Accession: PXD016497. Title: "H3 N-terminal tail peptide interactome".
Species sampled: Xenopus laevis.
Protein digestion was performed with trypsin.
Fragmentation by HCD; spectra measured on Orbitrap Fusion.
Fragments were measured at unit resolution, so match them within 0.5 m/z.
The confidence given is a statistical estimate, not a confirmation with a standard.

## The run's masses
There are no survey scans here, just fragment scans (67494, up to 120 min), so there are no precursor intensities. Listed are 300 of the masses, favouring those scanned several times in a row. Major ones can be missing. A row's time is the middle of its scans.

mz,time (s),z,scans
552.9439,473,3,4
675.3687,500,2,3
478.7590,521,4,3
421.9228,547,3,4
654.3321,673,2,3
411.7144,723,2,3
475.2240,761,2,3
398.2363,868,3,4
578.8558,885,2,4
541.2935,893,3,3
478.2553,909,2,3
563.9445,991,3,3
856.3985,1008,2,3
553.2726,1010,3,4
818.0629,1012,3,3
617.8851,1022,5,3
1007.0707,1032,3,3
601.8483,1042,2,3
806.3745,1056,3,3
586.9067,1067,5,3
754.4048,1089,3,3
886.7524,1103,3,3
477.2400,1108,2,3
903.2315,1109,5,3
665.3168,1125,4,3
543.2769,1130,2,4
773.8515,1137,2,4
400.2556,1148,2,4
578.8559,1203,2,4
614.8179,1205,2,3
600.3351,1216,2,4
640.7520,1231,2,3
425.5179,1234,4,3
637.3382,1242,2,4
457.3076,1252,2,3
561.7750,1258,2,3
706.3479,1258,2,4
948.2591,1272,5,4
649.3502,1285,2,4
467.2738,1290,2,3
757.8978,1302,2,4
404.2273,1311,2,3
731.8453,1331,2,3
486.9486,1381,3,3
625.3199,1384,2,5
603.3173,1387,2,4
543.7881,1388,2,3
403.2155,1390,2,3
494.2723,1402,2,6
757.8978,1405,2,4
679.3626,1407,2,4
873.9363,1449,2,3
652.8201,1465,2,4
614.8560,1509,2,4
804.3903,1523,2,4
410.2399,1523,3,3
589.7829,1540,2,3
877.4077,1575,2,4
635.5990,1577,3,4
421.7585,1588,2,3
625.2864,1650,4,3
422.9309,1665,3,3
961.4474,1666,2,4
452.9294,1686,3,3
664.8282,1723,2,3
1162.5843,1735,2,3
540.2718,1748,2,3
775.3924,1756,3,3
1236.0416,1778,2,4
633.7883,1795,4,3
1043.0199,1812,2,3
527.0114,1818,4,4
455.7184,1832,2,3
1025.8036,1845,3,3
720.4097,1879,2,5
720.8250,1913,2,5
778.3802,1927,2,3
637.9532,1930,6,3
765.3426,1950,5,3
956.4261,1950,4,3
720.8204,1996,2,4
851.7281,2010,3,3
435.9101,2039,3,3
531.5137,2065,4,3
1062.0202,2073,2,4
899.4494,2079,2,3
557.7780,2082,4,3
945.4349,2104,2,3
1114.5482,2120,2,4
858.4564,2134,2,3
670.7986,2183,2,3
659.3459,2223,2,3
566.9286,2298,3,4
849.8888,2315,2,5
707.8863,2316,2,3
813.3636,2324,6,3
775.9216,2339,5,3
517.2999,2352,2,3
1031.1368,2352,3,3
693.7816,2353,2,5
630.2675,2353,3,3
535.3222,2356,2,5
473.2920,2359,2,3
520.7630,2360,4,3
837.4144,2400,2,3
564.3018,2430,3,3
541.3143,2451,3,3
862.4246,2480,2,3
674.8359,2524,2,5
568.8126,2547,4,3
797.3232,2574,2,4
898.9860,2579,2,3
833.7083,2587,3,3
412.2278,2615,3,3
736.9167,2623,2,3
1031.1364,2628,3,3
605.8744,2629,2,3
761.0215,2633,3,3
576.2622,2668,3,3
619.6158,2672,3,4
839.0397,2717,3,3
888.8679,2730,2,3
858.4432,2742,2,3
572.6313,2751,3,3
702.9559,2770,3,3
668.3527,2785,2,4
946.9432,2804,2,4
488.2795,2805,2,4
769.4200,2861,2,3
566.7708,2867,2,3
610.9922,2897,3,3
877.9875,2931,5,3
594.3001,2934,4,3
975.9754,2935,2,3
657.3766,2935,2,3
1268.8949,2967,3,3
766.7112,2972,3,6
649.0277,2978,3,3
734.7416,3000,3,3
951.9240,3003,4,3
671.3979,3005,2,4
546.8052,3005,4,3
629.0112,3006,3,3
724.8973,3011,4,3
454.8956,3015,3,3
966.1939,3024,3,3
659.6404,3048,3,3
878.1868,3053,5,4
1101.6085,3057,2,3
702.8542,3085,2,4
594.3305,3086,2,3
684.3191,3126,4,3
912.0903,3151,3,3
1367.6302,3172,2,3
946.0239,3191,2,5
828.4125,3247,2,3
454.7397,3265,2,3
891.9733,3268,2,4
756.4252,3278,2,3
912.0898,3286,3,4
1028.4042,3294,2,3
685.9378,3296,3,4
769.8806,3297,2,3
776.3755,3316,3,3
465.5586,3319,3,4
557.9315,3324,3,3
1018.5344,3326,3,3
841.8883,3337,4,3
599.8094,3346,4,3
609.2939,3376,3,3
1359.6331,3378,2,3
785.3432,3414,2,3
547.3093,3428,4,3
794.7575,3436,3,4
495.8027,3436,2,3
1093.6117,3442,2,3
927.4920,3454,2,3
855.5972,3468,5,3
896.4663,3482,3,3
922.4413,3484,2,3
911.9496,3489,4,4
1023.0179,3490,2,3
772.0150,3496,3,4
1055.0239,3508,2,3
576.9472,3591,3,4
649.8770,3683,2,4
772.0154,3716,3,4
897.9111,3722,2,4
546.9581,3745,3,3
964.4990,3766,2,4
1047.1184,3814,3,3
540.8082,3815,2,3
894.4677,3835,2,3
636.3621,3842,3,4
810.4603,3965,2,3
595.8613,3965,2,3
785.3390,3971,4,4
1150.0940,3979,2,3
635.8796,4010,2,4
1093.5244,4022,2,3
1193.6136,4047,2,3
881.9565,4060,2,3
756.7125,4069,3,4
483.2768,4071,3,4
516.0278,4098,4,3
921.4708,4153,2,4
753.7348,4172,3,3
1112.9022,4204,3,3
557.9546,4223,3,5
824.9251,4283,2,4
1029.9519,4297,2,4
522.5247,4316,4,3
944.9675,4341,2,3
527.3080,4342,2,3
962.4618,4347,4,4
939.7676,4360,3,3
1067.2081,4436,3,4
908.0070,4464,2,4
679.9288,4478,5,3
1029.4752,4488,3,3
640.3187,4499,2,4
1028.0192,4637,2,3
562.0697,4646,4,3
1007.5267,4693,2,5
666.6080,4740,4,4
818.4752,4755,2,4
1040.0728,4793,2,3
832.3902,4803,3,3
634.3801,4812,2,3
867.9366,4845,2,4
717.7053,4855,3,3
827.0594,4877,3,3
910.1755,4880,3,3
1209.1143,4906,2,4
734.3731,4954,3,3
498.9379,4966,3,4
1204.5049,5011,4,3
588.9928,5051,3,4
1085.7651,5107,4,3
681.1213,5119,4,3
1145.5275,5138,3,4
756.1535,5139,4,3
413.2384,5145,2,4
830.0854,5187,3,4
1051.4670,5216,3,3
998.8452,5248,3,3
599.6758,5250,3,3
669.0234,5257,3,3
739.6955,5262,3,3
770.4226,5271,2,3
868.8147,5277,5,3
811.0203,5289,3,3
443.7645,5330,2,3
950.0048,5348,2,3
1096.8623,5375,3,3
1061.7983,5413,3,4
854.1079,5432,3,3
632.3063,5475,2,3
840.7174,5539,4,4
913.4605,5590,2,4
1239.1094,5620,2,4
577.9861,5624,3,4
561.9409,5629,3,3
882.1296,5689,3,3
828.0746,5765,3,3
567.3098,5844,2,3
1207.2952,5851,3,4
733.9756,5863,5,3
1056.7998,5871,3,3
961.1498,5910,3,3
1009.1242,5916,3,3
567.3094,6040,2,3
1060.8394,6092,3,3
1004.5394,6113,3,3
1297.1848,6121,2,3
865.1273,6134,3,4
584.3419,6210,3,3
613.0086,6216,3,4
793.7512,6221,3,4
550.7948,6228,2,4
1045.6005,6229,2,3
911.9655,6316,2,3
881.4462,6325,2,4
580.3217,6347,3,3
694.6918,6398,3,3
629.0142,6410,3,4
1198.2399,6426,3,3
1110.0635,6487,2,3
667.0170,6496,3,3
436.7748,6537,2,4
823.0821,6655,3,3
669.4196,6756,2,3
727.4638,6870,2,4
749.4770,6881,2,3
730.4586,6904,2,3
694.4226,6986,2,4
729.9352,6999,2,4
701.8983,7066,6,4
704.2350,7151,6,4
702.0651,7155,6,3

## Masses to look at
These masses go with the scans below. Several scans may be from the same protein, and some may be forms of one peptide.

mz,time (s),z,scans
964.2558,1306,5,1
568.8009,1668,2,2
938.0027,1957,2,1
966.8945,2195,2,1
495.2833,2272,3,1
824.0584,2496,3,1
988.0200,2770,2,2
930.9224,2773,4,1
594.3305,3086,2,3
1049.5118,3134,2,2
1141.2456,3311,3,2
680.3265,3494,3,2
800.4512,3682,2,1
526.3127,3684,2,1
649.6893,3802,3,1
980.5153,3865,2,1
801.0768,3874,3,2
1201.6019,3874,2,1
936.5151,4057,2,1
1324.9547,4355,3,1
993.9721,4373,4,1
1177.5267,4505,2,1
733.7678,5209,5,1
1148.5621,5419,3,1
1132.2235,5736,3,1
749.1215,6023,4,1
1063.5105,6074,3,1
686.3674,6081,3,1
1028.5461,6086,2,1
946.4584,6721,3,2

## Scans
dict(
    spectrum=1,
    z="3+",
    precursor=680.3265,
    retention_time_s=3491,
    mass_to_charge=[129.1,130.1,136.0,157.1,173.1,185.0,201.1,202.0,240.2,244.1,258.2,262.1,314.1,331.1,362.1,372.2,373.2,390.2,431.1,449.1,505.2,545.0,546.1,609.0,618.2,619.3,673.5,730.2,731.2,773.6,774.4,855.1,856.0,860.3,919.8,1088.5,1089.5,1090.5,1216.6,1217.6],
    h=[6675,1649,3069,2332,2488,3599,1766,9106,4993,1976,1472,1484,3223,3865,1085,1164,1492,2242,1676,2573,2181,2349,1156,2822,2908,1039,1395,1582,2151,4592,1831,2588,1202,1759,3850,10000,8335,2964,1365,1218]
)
First choice: SNEYSIEKPMEILDQDK (prob. 0.99)
Source protein: Intracellular hyaluronan-binding protein 4.L (habp4.L, Q6PB22)
Fragment assignments: 262.1 [y2], 390.2 [y3], 505.2 [y4], 618.2 [y5], 731.2 [y6], 860.3 [y7], 1088.5 [y9], 545.0 [y9^2], 1216.6 [y10], 609.0 [y10^2], 673.5 [y11^2], 730.2 [y12^2], 773.6 [y13^2], 855.1 [y14^2], 919.8 [y15^2], 202.0 [b2], 331.1 [b3], 129.1 [y1-18], 244.1 [y2-18], 372.2 [y3-18], 373.2 [y3-17], 185.0 [b2-17], 314.1 [b3-17], 136.0 [imm Y], 619.3 [y5+i], 1089.5 [y9+i], 1217.6 [y10+i]

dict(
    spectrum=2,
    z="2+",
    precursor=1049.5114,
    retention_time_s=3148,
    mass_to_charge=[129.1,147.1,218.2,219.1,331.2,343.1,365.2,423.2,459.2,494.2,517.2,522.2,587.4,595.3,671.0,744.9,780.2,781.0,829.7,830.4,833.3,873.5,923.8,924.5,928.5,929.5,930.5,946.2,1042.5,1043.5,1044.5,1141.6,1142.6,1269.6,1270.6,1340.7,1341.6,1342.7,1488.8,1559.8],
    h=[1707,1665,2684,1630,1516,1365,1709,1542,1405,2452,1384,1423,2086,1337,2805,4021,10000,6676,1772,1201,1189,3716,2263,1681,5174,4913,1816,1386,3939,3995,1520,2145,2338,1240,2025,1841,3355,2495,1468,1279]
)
First choice: not identified

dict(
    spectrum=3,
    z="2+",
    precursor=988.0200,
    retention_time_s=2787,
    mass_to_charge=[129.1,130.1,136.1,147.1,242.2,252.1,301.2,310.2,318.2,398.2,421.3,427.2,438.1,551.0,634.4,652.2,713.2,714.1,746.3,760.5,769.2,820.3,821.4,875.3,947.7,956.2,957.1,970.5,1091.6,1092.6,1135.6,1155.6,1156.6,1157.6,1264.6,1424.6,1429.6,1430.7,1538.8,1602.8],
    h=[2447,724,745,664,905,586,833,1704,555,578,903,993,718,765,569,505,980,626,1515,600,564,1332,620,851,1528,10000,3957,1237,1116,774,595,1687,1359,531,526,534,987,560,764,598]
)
First choice: VNGRPLEM[Oxidation]IEPATLQYK (prob. 0.90)
Source protein: Small ribosomal subunit protein uS9 (rps16.S, A0A1L8GUP1)
Fragment assignments: 147.1 [y1], 310.2 [y2], 438.1 [y3], 551.0 [y4], 652.2 [y5], 820.3 [y7], 427.2 [b4], 1155.6 [b10], 1424.6 [b13], 713.2 [b13^2], 129.1 [y1-18], 421.3 [y3-17], 634.4 [y5-18], 136.1 [imm Y], 821.4 [y7+i], 1156.6 [b10+i]

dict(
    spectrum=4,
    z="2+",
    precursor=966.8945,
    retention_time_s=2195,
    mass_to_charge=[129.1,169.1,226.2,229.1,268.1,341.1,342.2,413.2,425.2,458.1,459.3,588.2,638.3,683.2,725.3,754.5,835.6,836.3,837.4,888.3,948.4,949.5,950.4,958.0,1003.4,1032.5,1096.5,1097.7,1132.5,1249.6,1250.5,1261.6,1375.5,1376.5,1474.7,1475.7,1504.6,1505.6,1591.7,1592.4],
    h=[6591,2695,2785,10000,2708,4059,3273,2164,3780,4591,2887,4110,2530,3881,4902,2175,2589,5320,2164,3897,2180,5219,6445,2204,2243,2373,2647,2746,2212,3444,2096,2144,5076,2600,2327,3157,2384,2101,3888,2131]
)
First choice: NNLSENEEDYHYCFR (prob. 0.99)
Source protein: Intracellular hyaluronan-binding protein 4.L (habp4.L, Q6PB22)
Fragment assignments: 425.2 [y3], 588.2 [y4], 725.3 [y5], 888.3 [y6], 1003.4 [y7], 1132.5 [y8], 1261.6 [y9], 1375.5 [y10], 1504.6 [y11], 1591.7 [y12], 229.1 [b2], 958.0 [p-18^2], 1376.5 [y10+i], 1505.6 [y11+i]

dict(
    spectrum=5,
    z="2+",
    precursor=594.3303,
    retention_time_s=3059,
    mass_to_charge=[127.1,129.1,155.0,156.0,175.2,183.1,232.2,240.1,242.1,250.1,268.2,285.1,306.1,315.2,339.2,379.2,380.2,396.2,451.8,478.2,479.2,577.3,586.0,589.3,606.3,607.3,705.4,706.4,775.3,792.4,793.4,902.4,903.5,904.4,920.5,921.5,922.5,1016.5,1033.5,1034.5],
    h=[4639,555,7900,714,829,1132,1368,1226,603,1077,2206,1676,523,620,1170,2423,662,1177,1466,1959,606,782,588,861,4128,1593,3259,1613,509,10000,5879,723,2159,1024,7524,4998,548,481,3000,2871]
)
First choice: GPLQSVQVFGR (prob. 0.99)
Source protein: Small ribosomal subunit protein uS9 (rps16.S, A0A1L8GUP1)
Fragment assignments: 175.2 [y1], 232.2 [y2], 478.2 [y4], 606.3 [y5], 705.4 [y6], 792.4 [y7], 920.5 [y8], 1033.5 [y9], 155.0 [b2], 268.2 [b3], 396.2 [b4], 589.3 [y5-17], 775.3 [y7-17], 902.4 [y8-18], 903.5 [y8-17], 451.8 [y8-18^2], 1016.5 [y9-17], 250.1 [b3-18], 127.1 [a2], 240.1 [a3], 379.2 [y3 or b4-17], 479.2 [y4+i], 607.3 [y5+i], 706.4 [y6+i], 793.4 [y7+i], 904.4 [y8-17+i], 921.5 [y8+i]

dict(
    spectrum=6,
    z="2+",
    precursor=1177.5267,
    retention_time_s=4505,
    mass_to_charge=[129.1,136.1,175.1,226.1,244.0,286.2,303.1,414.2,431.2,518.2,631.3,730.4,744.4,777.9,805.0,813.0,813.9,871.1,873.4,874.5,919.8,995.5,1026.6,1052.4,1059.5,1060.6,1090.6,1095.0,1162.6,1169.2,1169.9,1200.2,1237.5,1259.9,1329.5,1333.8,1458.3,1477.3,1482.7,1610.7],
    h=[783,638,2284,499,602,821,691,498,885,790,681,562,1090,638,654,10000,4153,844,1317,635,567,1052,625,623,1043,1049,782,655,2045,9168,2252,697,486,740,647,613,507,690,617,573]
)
First choice: YSNSYDMFMRGEEILSGAQR (prob. 0.99)
Source protein: Aspartate--tRNA ligase, cytoplasmic (dars1.L, A0A8J0TR49)
Fragment assignments: 175.1 [y1], 303.1 [y2], 431.2 [y4], 518.2 [y5], 631.3 [y6], 744.4 [y7], 873.4 [y8], 1059.5 [y10], 813.0 [y14^2], 995.5 [y17^2], 1052.4 [y18^2], 1610.7 [b13], 1026.6 [b18^2], 1090.6 [b19^2], 286.2 [y2-17], 414.2 [y4-17], 1329.5 [y12-17], 874.5 [y8+i]

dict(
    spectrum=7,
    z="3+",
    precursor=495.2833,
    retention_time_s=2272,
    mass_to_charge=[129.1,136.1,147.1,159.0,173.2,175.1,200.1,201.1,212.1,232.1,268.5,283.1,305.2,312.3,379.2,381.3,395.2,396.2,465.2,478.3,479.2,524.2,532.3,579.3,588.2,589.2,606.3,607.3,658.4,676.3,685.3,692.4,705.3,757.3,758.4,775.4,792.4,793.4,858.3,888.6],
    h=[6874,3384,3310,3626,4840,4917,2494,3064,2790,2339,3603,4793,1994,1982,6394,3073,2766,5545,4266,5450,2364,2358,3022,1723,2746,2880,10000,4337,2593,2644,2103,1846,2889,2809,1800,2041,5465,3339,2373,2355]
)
Against scan 5, this peptide measures about 296.18 Da heavier. Shared peaks include that scan's y1, y2, y4, y5, y6 and y7. Shifted by that mass: scan 5's b4 to 692.4 (b7 here).
First choice: PAKGPLQSVQVFGR (prob. 0.99)
Source protein: Small ribosomal subunit protein uS9 (rps16.S, A0A1L8GUP1)
Fragment assignments: 175.1 [y1], 232.1 [y2], 379.2 [y3], 478.3 [y4], 606.3 [y5], 705.3 [y6], 792.4 [y7], 658.4 [y12^2], 692.4 [b7], 588.2 [y5-18], 589.2 [y5-17], 775.4 [y7-17], 381.3 [b8-18^2], 479.2 [y4+i], 607.3 [y5+i], 793.4 [y7+i]

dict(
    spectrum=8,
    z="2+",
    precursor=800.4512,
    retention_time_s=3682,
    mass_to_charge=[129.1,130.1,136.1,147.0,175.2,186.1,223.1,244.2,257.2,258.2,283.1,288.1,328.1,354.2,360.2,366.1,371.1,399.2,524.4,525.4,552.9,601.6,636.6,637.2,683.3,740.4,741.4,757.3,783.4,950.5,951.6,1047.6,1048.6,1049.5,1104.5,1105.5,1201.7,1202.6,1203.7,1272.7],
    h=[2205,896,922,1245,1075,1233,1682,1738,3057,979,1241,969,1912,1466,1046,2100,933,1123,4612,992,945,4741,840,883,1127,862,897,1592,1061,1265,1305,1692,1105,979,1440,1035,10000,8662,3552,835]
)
First choice: AGQAAPGPPLGPILGQR (prob. 0.99)
Source protein: Large ribosomal subunit protein uL11m (mrpl11.L, Q5M779)
Fragment assignments: 175.2 [y1], 360.2 [y3], 683.3 [y6], 740.4 [y7], 950.5 [y9], 1047.6 [y10], 524.4 [y10^2], 1104.5 [y11], 552.9 [y11^2], 1201.7 [y12], 601.6 [y12^2], 1272.7 [y13], 637.2 [y13^2], 129.1 [b2], 257.2 [b3], 328.1 [b4], 399.2 [b5], 371.1 [a5], 1048.6 [y10+i], 1105.5 [y11+i], 1202.6 [y12+i]

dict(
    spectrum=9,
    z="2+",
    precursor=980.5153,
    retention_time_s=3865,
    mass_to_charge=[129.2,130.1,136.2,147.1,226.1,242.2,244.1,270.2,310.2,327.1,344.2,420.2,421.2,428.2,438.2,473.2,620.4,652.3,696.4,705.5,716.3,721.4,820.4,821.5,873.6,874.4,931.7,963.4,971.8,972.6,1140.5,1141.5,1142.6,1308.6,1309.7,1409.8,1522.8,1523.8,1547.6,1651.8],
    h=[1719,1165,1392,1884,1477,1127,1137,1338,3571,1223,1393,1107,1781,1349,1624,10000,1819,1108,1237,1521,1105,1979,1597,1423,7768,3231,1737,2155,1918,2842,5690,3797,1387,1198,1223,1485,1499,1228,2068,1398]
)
Relative to scan 3, the neutral mass is about 15.01 Da lighter. Recurring here: scan 3's y1, y2, y3, y5 and y7. Shifted by that mass: that scan's b10 to 1140.5, b13 to 1409.8.
First choice: VN[Deamidated]GRPLEMIEPATLQYK (prob. 0.98)
Source protein: Small ribosomal subunit protein uS9 (rps16.S, A0A1L8GUP1)
Fragment assignments: 147.1 [y1], 310.2 [y2], 438.2 [y3], 652.3 [y5], 820.4 [y7], 873.6 [y15^2], 428.2 [b4], 1140.5 [b10], 1308.6 [b12], 1409.8 [b13], 1522.8 [b14], 129.2 [y1-18], 420.2 [y3-18], 421.2 [y3-17], 620.4 [b6-18], 244.1 [a3], 705.5 [b13^2 or y6-18], 971.8 [p-18^2], 136.2 [imm Y], 1141.5 [b10+i], 1309.7 [b12+i], 1523.8 [b14+i]

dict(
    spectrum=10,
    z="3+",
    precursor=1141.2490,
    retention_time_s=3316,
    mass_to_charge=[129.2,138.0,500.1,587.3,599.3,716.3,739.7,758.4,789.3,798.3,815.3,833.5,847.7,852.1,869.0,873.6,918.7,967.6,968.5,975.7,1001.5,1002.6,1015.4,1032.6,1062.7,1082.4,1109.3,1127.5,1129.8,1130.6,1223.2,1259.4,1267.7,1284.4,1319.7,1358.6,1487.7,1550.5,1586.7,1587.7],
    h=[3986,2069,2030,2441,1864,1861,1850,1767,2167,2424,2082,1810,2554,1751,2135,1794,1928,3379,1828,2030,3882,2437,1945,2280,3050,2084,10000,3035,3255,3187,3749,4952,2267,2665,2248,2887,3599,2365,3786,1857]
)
First choice: IKPGTNHVAFISAQNTGVVEVEEGEVEGNQLR (prob. 0.90)
Source protein: THAP-type domain-containing protein (thap4.S, A0A974CUM3)
Fragment assignments: 587.3 [y5], 716.3 [y6], 815.3 [y7], 1001.5 [y9], 1259.4 [y11], 1358.6 [y12], 1487.7 [y13], 1586.7 [y14], 869.0 [b17^2], 918.7 [b18^2], 1032.6 [b20^2], 1082.4 [b21^2], 798.3 [y7-17], 1319.7 [b13-17], 1002.6 [y9+i], 1587.7 [y14+i]

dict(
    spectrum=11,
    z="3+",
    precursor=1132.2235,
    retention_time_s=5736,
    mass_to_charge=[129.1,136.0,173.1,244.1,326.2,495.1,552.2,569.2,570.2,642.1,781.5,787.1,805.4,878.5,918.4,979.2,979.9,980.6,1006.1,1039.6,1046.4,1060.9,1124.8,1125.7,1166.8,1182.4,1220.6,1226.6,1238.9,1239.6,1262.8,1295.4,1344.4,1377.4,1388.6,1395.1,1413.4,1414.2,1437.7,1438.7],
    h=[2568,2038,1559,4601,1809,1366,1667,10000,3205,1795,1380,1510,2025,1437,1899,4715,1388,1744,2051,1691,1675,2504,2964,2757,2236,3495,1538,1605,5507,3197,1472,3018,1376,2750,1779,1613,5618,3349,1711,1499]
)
First choice: YDTDFYILDKYPLAVRPFYTMPDPNNPK picked at isotope +1 (prob. 0.90)
Source protein: a variant or close relative of Aspartate--tRNA ligase, cytoplasmic (dars1.L, A0A8J0TR49)
Fragment assignments: 244.1 [y2], 569.2 [y5], 781.5 [y7], 979.2 [y17^2], 1060.9 [y18^2], 1124.8 [y19^2], 1182.4 [y20^2], 1238.9 [y21^2], 1295.4 [y22^2], 495.1 [b4], 642.1 [b5], 805.4 [b6], 918.4 [b7], 1437.7 [b11], 1413.4 [b23^2], 129.1 [y1-18], 552.2 [y5-17], 787.1 [b6-18], 136.0 [imm Y], 570.2 [y5+i], 1438.7 [b11+i]

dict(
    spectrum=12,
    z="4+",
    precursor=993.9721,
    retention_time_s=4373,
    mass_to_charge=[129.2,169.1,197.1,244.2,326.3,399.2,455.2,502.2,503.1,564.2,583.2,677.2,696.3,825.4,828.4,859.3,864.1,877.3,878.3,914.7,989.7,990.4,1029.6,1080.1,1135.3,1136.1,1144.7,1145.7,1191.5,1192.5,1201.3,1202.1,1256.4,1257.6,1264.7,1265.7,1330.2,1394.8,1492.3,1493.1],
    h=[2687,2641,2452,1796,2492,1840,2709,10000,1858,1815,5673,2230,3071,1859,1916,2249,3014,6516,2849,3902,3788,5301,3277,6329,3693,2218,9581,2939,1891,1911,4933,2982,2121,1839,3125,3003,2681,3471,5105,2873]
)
First choice: EAFSEIEAIPVEEQIETTETTEATEEEHAKVPEEK (prob. 0.90)
Source protein: Intracellular hyaluronan-binding protein 4.L (habp4.L, Q6PB22)
Fragment assignments: 502.2 [y4], 864.1 [y15^2], 914.7 [y16^2], 1029.6 [y18^2], 1080.1 [y19^2], 1144.7 [y20^2], 1201.3 [y21^2], 1264.7 [y22^2], 1492.3 [y26^2], 564.2 [b5], 677.2 [b6], 877.3 [b8], 990.4 [b9], 129.2 [y1-18], 859.3 [b8-18], 1192.5 [y21-17^2 or y21-18^2], 1256.4 [y22-18^2 or y22-17^2], 989.7 [p-18^4], 503.1 [y4+i], 878.3 [b8+i]

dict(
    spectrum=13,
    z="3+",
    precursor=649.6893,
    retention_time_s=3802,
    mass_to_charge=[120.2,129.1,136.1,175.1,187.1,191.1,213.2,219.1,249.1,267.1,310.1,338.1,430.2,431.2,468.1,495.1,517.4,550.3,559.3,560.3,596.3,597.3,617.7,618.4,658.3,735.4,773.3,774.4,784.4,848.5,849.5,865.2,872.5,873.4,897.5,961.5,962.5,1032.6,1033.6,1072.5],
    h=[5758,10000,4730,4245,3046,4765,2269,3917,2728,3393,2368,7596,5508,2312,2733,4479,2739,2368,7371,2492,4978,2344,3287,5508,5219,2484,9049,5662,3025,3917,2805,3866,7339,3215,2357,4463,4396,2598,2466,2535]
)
First choice: FAANITKESIVDVEGVVR (prob. 0.99)
Source protein: Aspartate--tRNA ligase, cytoplasmic (dars1.L, A0A8J0TR49)
Fragment assignments: 175.1 [y1], 187.1 [y3^2], 430.2 [y4], 559.3 [y5], 658.3 [y6], 773.3 [y7], 872.5 [y8], 1072.5 [y10], 865.2 [y16^2], 219.1 [b2], 517.4 [b5], 618.4 [b6], 191.1 [a2], 120.2 [imm F], 560.3 [y5+i], 774.4 [y7+i], 873.4 [y8+i]

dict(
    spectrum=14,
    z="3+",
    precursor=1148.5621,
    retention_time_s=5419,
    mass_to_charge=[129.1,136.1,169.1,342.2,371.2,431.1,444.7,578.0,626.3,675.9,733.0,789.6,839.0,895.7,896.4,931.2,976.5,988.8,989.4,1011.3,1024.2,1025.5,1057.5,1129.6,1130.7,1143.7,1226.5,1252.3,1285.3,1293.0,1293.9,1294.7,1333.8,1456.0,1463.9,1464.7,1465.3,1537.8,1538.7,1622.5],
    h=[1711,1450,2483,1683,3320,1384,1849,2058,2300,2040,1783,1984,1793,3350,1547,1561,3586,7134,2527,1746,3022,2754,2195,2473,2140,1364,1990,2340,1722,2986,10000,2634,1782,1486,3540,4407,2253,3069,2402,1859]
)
First choice: VRREEAFPHEVINVLADAPNPDDPEDFPALA (prob. 0.90)
Source protein: Intracellular hyaluronan-binding protein 4.L (habp4.L, Q6PB22)
Fragment assignments: 371.2 [y4], 444.7 [b7^2], 626.3 [b10^2], 675.9 [b11^2], 789.6 [b13^2], 839.0 [b14^2], 895.7 [b15^2], 931.2 [b16^2], 988.8 [b17^2], 1024.2 [b18^2], 1129.6 [b20^2], 1293.0 [b23^2], 976.5 [b26^3], 1025.5 [b27^3], 1057.5 [b28^3 or y29-18^3], 1463.9 [b26^2 or b12]

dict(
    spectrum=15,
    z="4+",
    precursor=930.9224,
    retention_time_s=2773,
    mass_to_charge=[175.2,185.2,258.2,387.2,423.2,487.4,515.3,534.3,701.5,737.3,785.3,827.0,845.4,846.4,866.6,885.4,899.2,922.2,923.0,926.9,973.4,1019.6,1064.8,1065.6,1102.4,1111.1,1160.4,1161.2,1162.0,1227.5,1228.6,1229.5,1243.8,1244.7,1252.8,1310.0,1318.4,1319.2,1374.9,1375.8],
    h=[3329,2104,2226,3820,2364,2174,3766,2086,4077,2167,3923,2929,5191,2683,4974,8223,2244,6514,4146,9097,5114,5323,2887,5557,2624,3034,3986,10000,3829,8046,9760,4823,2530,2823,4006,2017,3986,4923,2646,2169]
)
First choice: LASEQHAEEEEDFAEERYGVPSMIQSQDKPDR (prob. 0.90)
Source protein: Aspartate--tRNA ligase, cytoplasmic (dars1.L, A0A8J0TR49)
Fragment assignments: 175.2 [y1], 387.2 [y3], 515.3 [y4], 258.2 [y4^2], 845.4 [y7], 423.2 [y7^2], 973.4 [y8], 487.4 [y8^2], 701.5 [y12^2], 785.3 [y20^3], 1064.8 [y27^3], 185.2 [b2], 737.3 [b7], 1111.1 [b19^2], 1160.4 [b20^2], 1252.8 [b22^2], 1318.4 [b23^2], 1374.9 [b24^2], 1243.8 [b22-18^2], 866.6 [y22^3 or b8], 846.4 [y7+i]

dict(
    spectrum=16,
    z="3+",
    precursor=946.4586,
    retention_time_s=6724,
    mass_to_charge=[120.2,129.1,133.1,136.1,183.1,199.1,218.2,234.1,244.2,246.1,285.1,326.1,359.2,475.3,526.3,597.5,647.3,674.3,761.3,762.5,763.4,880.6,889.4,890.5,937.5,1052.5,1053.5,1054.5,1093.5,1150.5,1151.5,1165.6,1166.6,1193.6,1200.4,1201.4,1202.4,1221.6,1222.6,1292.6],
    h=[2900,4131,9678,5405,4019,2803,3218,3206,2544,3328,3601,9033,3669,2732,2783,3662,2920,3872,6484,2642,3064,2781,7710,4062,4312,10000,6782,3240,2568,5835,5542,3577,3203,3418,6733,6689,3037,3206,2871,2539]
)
First choice: FHQLLDDESDPLDFLYQSGVELTR (prob. 0.90)
Source protein: Intracellular hyaluronan-binding protein 4.L (habp4.L, Q6PB22)
Fragment assignments: 674.3 [y6], 761.3 [y7], 889.4 [y8], 1052.5 [y9], 1165.6 [y10], 285.1 [b2], 526.3 [b4], 1200.4 [b10], 763.4 [b13^2], 136.1 [imm Y], 762.5 [y7+i], 890.5 [y8+i], 1053.5 [y9+i], 1166.6 [y10+i]

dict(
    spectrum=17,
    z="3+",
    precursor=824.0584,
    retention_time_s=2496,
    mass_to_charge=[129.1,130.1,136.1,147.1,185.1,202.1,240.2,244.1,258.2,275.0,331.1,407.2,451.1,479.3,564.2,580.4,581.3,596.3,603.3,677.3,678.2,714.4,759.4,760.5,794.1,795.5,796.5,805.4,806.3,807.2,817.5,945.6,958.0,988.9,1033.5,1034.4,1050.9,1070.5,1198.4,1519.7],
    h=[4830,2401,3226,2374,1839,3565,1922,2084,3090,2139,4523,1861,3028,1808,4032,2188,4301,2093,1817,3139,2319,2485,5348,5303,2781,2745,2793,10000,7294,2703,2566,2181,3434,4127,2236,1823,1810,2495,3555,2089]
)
Compared with scan 1, the neutral mass is about 431.20 Da heavier. The peaks in common include scan 1's b2 and b3. Moved by the same mass, divided by the ion's charge: scan 1's y9 to 1519.7 (y12 here), y12^2 to 945.6 (y15^2 here), y13^2 to 988.9 (y16^2 here), y14^2 to 1070.5 (y17^2 here).
First choice: SNEYSIEKPM[Oxidation]EILDQDKQMR (prob. 0.90)
Source protein: Intracellular hyaluronan-binding protein 4.L (habp4.L, Q6PB22)
Fragment assignments: 677.3 [y5], 805.4 [y6], 1033.5 [y8], 1519.7 [y12], 945.6 [y15^2], 988.9 [y16^2], 1070.5 [y17^2], 714.4 [y17^3], 202.1 [b2], 331.1 [b3], 581.3 [b5], 564.2 [b5-17], 795.5 [y19^3 or a7], 136.1 [imm Y], 1034.4 [y8+i]

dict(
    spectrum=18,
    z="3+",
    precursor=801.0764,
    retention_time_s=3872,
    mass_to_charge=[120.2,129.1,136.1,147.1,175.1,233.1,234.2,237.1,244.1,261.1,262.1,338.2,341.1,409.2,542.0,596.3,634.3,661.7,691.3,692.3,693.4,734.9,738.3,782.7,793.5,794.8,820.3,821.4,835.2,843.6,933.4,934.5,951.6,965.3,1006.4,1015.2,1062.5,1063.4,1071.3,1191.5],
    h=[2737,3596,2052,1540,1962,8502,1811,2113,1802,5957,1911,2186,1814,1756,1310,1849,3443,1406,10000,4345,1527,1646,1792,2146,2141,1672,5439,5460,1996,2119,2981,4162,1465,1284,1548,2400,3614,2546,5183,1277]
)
First choice: FLLTQLHQETQELEGPQAYR (prob. 0.99)
Source protein: PAN2-PAN3 deadenylation complex catalytic subunit PAN2 (PAN2, A0A974DIV0)
Fragment assignments: 175.1 [y1], 338.2 [y2], 409.2 [y3], 634.3 [y5], 691.3 [y6], 820.3 [y7], 933.4 [y8], 1062.5 [y9], 596.3 [y10^2], 843.6 [y14^2], 1071.3 [y18^2], 261.1 [b2], 734.9 [b12^2], 244.1 [b2-17], 233.1 [a2], 136.1 [imm Y], 692.3 [y6+i], 1063.4 [y9+i]

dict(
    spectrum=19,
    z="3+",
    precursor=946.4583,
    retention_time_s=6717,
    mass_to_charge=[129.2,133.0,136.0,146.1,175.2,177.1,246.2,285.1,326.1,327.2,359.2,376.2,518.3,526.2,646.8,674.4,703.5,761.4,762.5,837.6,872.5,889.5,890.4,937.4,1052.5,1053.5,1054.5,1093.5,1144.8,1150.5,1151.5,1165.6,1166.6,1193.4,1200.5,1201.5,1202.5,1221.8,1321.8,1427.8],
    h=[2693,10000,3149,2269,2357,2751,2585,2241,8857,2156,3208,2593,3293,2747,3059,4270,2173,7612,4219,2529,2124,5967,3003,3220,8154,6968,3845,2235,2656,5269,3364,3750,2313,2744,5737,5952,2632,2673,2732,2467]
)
The same precursor as scan 16 and at about the same time. The peaks in common include that scan's b2, b4, b10, y6, y7, y8, y9 and y10.
First choice: FHQLLDDESDPLDFLYQSGVELTR (prob. 0.90)
Source protein: Intracellular hyaluronan-binding protein 4.L (habp4.L, Q6PB22)
Fragment assignments: 175.2 [y1], 518.3 [y4], 674.4 [y6], 761.4 [y7], 889.5 [y8], 1052.5 [y9], 1165.6 [y10], 1427.8 [y12], 285.1 [b2], 526.2 [b4], 1200.5 [b10], 872.5 [y8-17], 136.0 [imm Y], 762.5 [y7+i], 890.4 [y8+i], 1166.6 [y10+i]

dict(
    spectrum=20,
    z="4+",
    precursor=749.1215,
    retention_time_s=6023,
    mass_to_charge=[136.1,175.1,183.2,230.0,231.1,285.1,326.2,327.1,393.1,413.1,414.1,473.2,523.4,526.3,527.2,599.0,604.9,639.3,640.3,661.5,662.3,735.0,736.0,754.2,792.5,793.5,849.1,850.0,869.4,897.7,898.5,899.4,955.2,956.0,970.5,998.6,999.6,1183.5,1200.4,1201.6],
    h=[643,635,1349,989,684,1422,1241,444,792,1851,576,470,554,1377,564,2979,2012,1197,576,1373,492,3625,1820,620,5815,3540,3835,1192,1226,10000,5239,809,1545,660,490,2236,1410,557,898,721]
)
Relative to scan 16, the neutral mass is about 156.10 Da heavier. Shared peaks include scan 16's b2, b4 and b10.
First choice: FHQLLDDESDPLDFLYQSGVELTRR (prob. 0.99)
Source protein: Intracellular hyaluronan-binding protein 4.L (habp4.L, Q6PB22)
Fragment assignments: 175.1 [y1], 523.4 [y9^2], 604.9 [y10^2], 661.5 [y11^2], 735.0 [y12^2], 792.5 [y13^2], 849.1 [y14^2], 897.7 [y15^2], 599.0 [y15^3], 955.2 [y16^2], 998.6 [y17^2], 285.1 [b2], 413.1 [b3], 526.3 [b4], 639.3 [b5], 869.4 [b7], 1200.4 [b10], 1183.5 [b10-17], 970.5 [a8], 136.1 [imm Y], 640.3 [b5+i], 1201.6 [b10+i]

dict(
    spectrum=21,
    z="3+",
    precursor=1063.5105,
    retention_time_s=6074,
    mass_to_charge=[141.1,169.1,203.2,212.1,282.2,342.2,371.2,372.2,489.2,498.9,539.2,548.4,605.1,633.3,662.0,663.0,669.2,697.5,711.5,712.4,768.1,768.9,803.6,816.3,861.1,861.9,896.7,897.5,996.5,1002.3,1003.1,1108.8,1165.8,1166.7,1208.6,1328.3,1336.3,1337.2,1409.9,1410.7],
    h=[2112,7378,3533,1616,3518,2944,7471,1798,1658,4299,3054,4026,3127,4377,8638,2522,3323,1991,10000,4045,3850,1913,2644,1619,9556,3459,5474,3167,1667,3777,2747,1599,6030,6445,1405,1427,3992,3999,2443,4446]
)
Relative to scan 14, the neutral mass is about 255.15 Da lighter. Shared peaks include that scan's y4. Shifted by that mass, divided by the ion's charge: scan 14's b10^2 to 498.9 (b8^2 here), b11^2 to 548.4 (b9^2 here), b13^2 to 662.0 (b11^2 here), b14^2 to 711.5 (b12^2 here), b15^2 to 768.1 (b13^2 here).
First choice: REEAFPHEVINVLADAPNPDDPEDFPALA (prob. 0.99)
Source protein: Intracellular hyaluronan-binding protein 4.L (habp4.L, Q6PB22)
Fragment assignments: 203.2 [y2], 371.2 [y4], 996.5 [b8], 498.9 [b8^2], 548.4 [b9^2], 1208.6 [b10], 605.1 [b10^2], 662.0 [b11^2], 711.5 [b12^2], 768.1 [b13^2], 803.6 [b14^2], 861.1 [b15^2], 896.7 [b16^2], 1002.3 [b18^2], 1165.8 [b21^2], 1336.3 [b24^2], 1409.9 [b25^2], 633.3 [y6 or b5], 372.2 [y4+i]

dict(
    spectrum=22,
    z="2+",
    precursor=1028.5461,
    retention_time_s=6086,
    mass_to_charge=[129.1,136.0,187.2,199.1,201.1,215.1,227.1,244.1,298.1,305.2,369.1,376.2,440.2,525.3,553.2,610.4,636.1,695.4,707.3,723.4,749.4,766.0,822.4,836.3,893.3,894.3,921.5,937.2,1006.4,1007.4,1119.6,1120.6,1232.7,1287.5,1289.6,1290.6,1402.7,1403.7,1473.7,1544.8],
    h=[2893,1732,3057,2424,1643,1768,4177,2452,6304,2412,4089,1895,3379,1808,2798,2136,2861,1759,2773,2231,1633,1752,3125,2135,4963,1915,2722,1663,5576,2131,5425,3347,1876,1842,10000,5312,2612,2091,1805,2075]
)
First choice: TIPEAAALGLILADSDEATGK (prob. 0.99)
Source protein: PAN2-PAN3 deadenylation complex catalytic subunit PAN2 (PAN2, A0A974DIV0)
Fragment assignments: 305.2 [y3], 376.2 [y4], 707.3 [y7], 822.4 [y8], 893.3 [y9], 1006.4 [y10], 1119.6 [y11], 1232.7 [y12], 1289.6 [y13], 1402.7 [y14], 1473.7 [y15], 1544.8 [y16], 921.5 [y19^2], 215.1 [b2], 129.1 [y1-18], 749.4 [b8-18], 187.2 [a2], 894.3 [y9+i], 1007.4 [y10+i], 1120.6 [y11+i], 1290.6 [y13+i], 1403.7 [y14+i]

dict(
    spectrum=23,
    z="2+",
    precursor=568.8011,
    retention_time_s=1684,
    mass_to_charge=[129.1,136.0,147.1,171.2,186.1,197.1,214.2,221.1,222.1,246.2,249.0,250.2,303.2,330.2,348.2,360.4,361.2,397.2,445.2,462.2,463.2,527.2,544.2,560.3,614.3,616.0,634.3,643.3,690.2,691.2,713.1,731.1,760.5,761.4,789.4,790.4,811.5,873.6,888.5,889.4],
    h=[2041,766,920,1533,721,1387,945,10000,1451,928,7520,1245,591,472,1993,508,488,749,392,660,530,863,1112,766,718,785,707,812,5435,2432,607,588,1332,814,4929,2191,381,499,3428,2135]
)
First choice: TFVVGGNTDVK (prob. 0.99)
Source protein: Intracellular hyaluronan-binding protein 4.L (habp4.L, Q6PB22)
Fragment assignments: 147.1 [y1], 246.2 [y2], 361.2 [y3], 462.2 [y4], 690.2 [y7], 789.4 [y8], 888.5 [y9], 249.0 [b2], 348.2 [b3], 129.1 [y1-18], 445.2 [y4-17], 330.2 [b3-18], 221.1 [a2], 691.2 [y7+i], 790.4 [y8+i], 889.4 [y9+i]

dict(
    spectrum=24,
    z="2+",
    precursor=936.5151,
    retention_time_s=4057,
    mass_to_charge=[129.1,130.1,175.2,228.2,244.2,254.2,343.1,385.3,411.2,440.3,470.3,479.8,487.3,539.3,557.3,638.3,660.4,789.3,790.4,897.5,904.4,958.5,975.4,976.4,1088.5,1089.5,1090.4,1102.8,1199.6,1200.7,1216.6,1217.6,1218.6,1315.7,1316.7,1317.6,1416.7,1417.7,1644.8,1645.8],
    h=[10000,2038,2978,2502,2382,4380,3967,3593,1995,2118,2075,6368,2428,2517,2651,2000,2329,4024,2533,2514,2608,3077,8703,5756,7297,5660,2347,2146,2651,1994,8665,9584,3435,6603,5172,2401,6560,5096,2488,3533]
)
First choice: VKDLTVQIADETVWVR (prob. 0.99)
Source protein: Aspartate--tRNA ligase, cytoplasmic (dars1.L, A0A8J0TR49)
Fragment assignments: 175.2 [y1], 660.4 [y5], 789.3 [y6], 904.4 [y7], 975.4 [y8], 1088.5 [y9], 1216.6 [y10], 1315.7 [y11], 1416.7 [y12], 1644.8 [y14], 228.2 [b2], 343.1 [b3], 557.3 [b5], 897.5 [b8], 1199.6 [y10-17], 539.3 [b5-18], 638.3 [b6-18], 440.3 [b8-18^2], 790.4 [y6+i], 976.4 [y8+i], 1089.5 [y9+i], 1200.7 [y10-17+i], 1316.7 [y11+i], 1417.7 [y12+i]

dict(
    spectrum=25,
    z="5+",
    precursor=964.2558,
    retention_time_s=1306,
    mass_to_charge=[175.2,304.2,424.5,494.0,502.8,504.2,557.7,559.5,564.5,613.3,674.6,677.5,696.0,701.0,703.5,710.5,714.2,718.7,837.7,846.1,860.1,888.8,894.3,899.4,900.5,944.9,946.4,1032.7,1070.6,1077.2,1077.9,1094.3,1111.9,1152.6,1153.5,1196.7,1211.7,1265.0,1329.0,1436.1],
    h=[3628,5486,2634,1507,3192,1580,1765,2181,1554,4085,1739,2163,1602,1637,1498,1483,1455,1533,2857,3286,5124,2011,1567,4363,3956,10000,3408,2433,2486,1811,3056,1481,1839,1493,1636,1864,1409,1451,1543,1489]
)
First choice: no reliable match

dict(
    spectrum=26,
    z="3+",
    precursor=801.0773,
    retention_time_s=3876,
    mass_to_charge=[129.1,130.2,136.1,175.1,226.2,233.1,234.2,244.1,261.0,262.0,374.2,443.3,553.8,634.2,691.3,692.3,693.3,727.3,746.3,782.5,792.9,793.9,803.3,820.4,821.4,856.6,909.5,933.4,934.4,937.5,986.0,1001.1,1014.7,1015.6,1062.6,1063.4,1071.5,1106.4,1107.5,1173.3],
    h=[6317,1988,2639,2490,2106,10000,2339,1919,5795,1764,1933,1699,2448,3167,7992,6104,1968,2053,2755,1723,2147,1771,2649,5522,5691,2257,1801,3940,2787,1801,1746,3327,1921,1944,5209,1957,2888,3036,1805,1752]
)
Same precursor as scan 18 and at about the same time. Recurring here: scan 18's b2, y1, y5, y6, y7, y8, y9 and y18^2.
First choice: FLLTQLHQETQELEGPQAYR (prob. 0.90)
Source protein: PAN2-PAN3 deadenylation complex catalytic subunit PAN2 (PAN2, A0A974DIV0)
Fragment assignments: 175.1 [y1], 634.2 [y5], 691.3 [y6], 820.4 [y7], 933.4 [y8], 1062.6 [y9], 1014.7 [y17^2], 1071.5 [y18^2], 261.0 [b2], 374.2 [b3], 803.3 [y7-17], 782.5 [b13-18^2], 233.1 [a2], 136.1 [imm Y], 934.4 [y8+i], 1063.4 [y9+i]

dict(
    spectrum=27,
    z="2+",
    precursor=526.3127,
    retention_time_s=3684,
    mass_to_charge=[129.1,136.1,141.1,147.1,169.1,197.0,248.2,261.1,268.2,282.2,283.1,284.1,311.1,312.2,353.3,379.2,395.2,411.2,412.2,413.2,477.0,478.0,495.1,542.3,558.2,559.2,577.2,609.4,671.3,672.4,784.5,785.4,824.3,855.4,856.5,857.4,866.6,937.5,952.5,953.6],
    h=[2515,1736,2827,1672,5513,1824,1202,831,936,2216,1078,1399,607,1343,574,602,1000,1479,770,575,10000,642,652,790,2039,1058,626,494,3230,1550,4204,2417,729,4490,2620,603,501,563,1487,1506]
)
First choice: VPAILFYTK (prob. 0.99)
Source protein: PAN2-PAN3 deadenylation complex catalytic subunit PAN2 (PAN2, A0A974DIV0)
Fragment assignments: 147.1 [y1], 248.2 [y2], 411.2 [y3], 558.2 [y4], 671.3 [y5], 784.5 [y6], 855.4 [y7], 952.5 [y8], 477.0 [y8^2], 197.0 [b2], 268.2 [b3], 129.1 [y1-18], 169.1 [a2], 353.3 [a4], 136.1 [imm Y], 672.4 [y5+i], 785.4 [y6+i], 856.5 [y7+i]

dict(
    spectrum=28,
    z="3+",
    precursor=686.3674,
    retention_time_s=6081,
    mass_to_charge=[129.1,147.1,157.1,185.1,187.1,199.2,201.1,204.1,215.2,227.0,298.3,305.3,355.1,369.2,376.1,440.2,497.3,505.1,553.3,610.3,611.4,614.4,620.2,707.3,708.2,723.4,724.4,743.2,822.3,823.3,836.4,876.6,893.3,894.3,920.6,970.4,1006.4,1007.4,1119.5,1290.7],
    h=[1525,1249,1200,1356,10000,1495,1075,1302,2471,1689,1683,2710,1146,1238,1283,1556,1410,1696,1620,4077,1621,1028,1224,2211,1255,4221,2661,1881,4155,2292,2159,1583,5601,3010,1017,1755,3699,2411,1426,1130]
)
First choice: TIPEAAALGLILADSDEATGK picked at isotope +1 (prob. 0.99)
Source protein: PAN2-PAN3 deadenylation complex catalytic subunit PAN2 (PAN2, A0A974DIV0)
Fragment assignments: 147.1 [y1], 204.1 [y2], 305.3 [y3], 376.1 [y4], 505.1 [y5], 620.2 [y6], 707.3 [y7], 822.3 [y8], 893.3 [y9], 1006.4 [y10], 1119.5 [y11], 215.2 [b2], 876.6 [b18^2], 129.1 [y1-18], 187.1 [a2], 708.2 [y7+i], 823.3 [y8+i], 894.3 [y9+i], 1007.4 [y10+i]

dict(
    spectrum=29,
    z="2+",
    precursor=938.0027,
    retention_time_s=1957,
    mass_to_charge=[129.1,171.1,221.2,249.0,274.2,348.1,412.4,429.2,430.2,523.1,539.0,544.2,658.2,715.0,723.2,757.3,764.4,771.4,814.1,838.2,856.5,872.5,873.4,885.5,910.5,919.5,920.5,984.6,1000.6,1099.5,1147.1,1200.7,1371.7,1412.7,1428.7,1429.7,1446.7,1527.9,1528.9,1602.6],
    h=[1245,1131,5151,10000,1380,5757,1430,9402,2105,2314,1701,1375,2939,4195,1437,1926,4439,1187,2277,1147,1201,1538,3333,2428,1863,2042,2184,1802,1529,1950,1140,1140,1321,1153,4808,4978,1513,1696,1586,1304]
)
Relative to scan 23, this peptide measures about 738.40 Da heavier. The peaks in common include that scan's b2 and b3. Shifted by that mass: that scan's y1 to 885.5 (y8 here), y2 to 984.6 (y9 here), y3 to 1099.5 (y10 here), y4 to 1200.7 (y11 here), y7 to 1428.7 (y14 here).
First choice: TFVVGGNTDVKVTQPGQK (prob. 0.99)
Source protein: Intracellular hyaluronan-binding protein 4.L (habp4.L, Q6PB22)
Fragment assignments: 429.2 [y4], 757.3 [y7], 885.5 [y8], 984.6 [y9], 1099.5 [y10], 1200.7 [y11], 1371.7 [y13], 1428.7 [y14], 715.0 [y14^2], 1527.9 [y15], 764.4 [y15^2], 814.1 [y16^2], 249.0 [b2], 348.1 [b3], 1446.7 [b14], 129.1 [y1-18], 544.2 [b6-17], 873.4 [b9-18], 1429.7 [b14-17], 221.2 [a2], 658.2 [y6 or b7-17], 430.2 [y4+i], 1528.9 [y15+i]

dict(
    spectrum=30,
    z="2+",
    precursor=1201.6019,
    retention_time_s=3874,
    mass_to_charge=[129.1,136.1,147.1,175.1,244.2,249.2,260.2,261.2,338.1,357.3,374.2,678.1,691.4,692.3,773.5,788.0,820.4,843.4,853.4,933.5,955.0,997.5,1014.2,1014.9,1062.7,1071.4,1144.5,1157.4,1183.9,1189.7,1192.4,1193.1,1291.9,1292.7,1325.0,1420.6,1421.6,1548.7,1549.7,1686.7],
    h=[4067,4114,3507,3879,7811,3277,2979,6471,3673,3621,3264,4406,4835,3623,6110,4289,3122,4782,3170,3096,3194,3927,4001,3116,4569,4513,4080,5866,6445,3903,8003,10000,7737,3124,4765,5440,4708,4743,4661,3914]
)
Relative to scan 26, this peptide measures about 0.98 Da heavier. Recurring here: scan 26's b2, b3, y1, y6, y7, y8 and y17^2.
First choice: FLLTQLHQETQ[Deamidated]ELEGPQAYR (prob. 0.70); alternatively FLLTQLHQ[Deamidated]ETQELEGPQAYR (prob. 0.25)
The fragments leave the site open.
Source protein: PAN2-PAN3 deadenylation complex catalytic subunit PAN2 (PAN2, A0A974DIV0)
Fragment assignments, assuming the first: 175.1 [y1], 338.1 [y2], 691.4 [y6], 820.4 [y7], 933.5 [y8], 1421.6 [y12], 1549.7 [y13], 1686.7 [y14], 1014.9 [y17^2], 261.2 [b2], 374.2 [b3], 853.4 [b7], 997.5 [b17^2], 260.2 [y4-18^2], 1062.7 [y9 or y18-18^2], 1192.4 [p-18^2], 136.1 [imm Y]

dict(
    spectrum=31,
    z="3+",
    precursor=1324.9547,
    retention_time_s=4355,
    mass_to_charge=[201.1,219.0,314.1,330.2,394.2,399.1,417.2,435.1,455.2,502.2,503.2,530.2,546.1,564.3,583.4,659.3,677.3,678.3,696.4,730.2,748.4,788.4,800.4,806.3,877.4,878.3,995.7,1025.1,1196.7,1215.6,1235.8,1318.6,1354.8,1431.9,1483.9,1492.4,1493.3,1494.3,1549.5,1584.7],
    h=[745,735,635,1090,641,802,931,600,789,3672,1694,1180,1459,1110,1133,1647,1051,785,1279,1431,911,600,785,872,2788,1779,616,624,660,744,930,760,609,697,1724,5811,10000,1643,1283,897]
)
Same neutral mass as scan 12, in a different charge state and at about the same time. Shared peaks include that scan's b5, b6, b8, y4 and y26^2.
First choice: EAFSEIEAIPVEEQIETTETTEATEEEHAKVPEEK (prob. 0.90)
Source protein: Intracellular hyaluronan-binding protein 4.L (habp4.L, Q6PB22)
Fragment assignments: 502.2 [y4], 800.4 [y7], 1492.4 [y26^2], 1584.7 [y28^2], 201.1 [b2], 435.1 [b4], 564.3 [b5], 677.3 [b6], 806.3 [b7], 877.4 [b8], 583.4 [y5-18], 330.2 [b3-18], 417.2 [b4-18], 659.3 [b6-18], 788.4 [b7-18], 878.3 [b8+i]

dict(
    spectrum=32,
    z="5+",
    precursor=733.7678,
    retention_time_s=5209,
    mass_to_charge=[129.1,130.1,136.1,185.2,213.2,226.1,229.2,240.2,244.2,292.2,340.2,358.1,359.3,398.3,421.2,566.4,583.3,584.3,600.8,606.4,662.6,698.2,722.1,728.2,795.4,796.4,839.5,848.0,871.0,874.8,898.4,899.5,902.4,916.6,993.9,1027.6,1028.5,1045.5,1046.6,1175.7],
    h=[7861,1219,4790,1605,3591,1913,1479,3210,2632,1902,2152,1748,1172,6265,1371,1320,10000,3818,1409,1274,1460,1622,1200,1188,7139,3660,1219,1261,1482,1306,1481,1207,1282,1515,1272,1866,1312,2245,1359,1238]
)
First choice: EKYDTDFYILDKYPLAVRPFYTMPDPQNPK (prob. 0.90)
Source protein: Aspartate--tRNA ligase, cytoplasmic (dars1.L, A0A8J0TR49)
Fragment assignments: 244.2 [y2], 358.1 [y3], 583.3 [y5], 292.2 [y5^2], 698.2 [y6], 795.4 [y7], 398.3 [y7^2], 1027.6 [y9], 421.2 [b3], 1175.7 [b9], 848.0 [b13^2], 129.1 [y1-18], 226.1 [y2-18], 340.2 [y3-18], 240.2 [b2-18], 1045.5 [b8-17], 136.1 [imm Y], 584.3 [y5+i], 796.4 [y7+i], 1028.5 [y9+i], 1046.6 [b8-17+i]

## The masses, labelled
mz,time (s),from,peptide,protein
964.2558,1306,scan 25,unknown,-
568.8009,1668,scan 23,TFVVGGNTDVK,habp4.L
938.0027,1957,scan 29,TFVVGGNTDVKVTQPGQK,habp4.L
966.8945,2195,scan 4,NNLSENEEDYHYCFR,habp4.L
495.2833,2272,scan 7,PAKGPLQSVQVFGR,rps16.S
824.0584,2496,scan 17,SNEYSIEKPM[Oxidation]EILDQDKQMR,habp4.L
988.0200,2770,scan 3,VNGRPLEM[Oxidation]IEPATLQYK,rps16.S
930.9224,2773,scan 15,LASEQHAEEEEDFAEERYGVPSMIQSQDKPDR,dars1.L
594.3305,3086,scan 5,GPLQSVQVFGR,rps16.S
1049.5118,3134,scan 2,unknown,-
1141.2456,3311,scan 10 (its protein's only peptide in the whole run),IKPGTNHVAFISAQNTGVVEVEEGEVEGNQLR,thap4.S (rests on one peptide)
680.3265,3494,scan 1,SNEYSIEKPMEILDQDK,habp4.L
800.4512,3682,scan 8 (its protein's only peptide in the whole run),AGQAAPGPPLGPILGQR,mrpl11.L (rests on one peptide)
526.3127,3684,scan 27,VPAILFYTK,PAN2
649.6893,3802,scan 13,FAANITKESIVDVEGVVR,dars1.L
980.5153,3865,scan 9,VN[Deamidated]GRPLEMIEPATLQYK,rps16.S
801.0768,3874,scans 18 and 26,FLLTQLHQETQELEGPQAYR,PAN2
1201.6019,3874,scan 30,FLLTQLHQETQ[Deamidated]ELEGPQAYR (site uncertain),PAN2
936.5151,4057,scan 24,VKDLTVQIADETVWVR,dars1.L
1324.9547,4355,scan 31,EAFSEIEAIPVEEQIETTETTEATEEEHAKVPEEK,habp4.L
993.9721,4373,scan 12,EAFSEIEAIPVEEQIETTETTEATEEEHAKVPEEK,habp4.L
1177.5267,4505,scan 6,YSNSYDMFMRGEEILSGAQR,dars1.L
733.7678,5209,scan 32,EKYDTDFYILDKYPLAVRPFYTMPDPQNPK,dars1.L
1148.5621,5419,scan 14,VRREEAFPHEVINVLADAPNPDDPEDFPALA,habp4.L
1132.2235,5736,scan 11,YDTDFYILDKYPLAVRPFYTMPDPNNPK picked at isotope +1,a variant or close relative of dars1.L
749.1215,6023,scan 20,FHQLLDDESDPLDFLYQSGVELTRR,habp4.L
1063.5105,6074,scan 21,REEAFPHEVINVLADAPNPDDPEDFPALA,habp4.L
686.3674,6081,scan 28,TIPEAAALGLILADSDEATGK picked at isotope +1,PAN2
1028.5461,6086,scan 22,TIPEAAALGLILADSDEATGK,PAN2
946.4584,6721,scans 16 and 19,FHQLLDDESDPLDFLYQSGVELTR,habp4.L

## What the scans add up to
- Scans 1, 4, 12, 14, 16, 17, 19, 20, 21, 23, 29 and 31: 10 peptides of Intracellular hyaluronan-binding protein 4.L (habp4.L, Q6PB22). These scans cover residues 30-54, 108-125, 166-185, 245-279, 328-342 and 374-404 of its 404 residues.
- Scans 3, 5, 7 and 9: 3 peptides of Small ribosomal subunit protein uS9 (rps16.S, A0A1L8GUP1). These scans cover residues 7-20 and 39-55 of its 151 residues.
- Scans 6, 11, 13, 15, 24 and 32: 6 peptides of Aspartate--tRNA ligase, cytoplasmic (dars1.L, A0A8J0TR49) or of its close relatives.
- Scans 18, 22, 26, 27, 28 and 30: 3 peptides of PAN2-PAN3 deadenylation complex catalytic subunit PAN2 (PAN2, A0A974DIV0). These scans cover residues 581-601, 614-633 and 913-921 of its 1200 residues.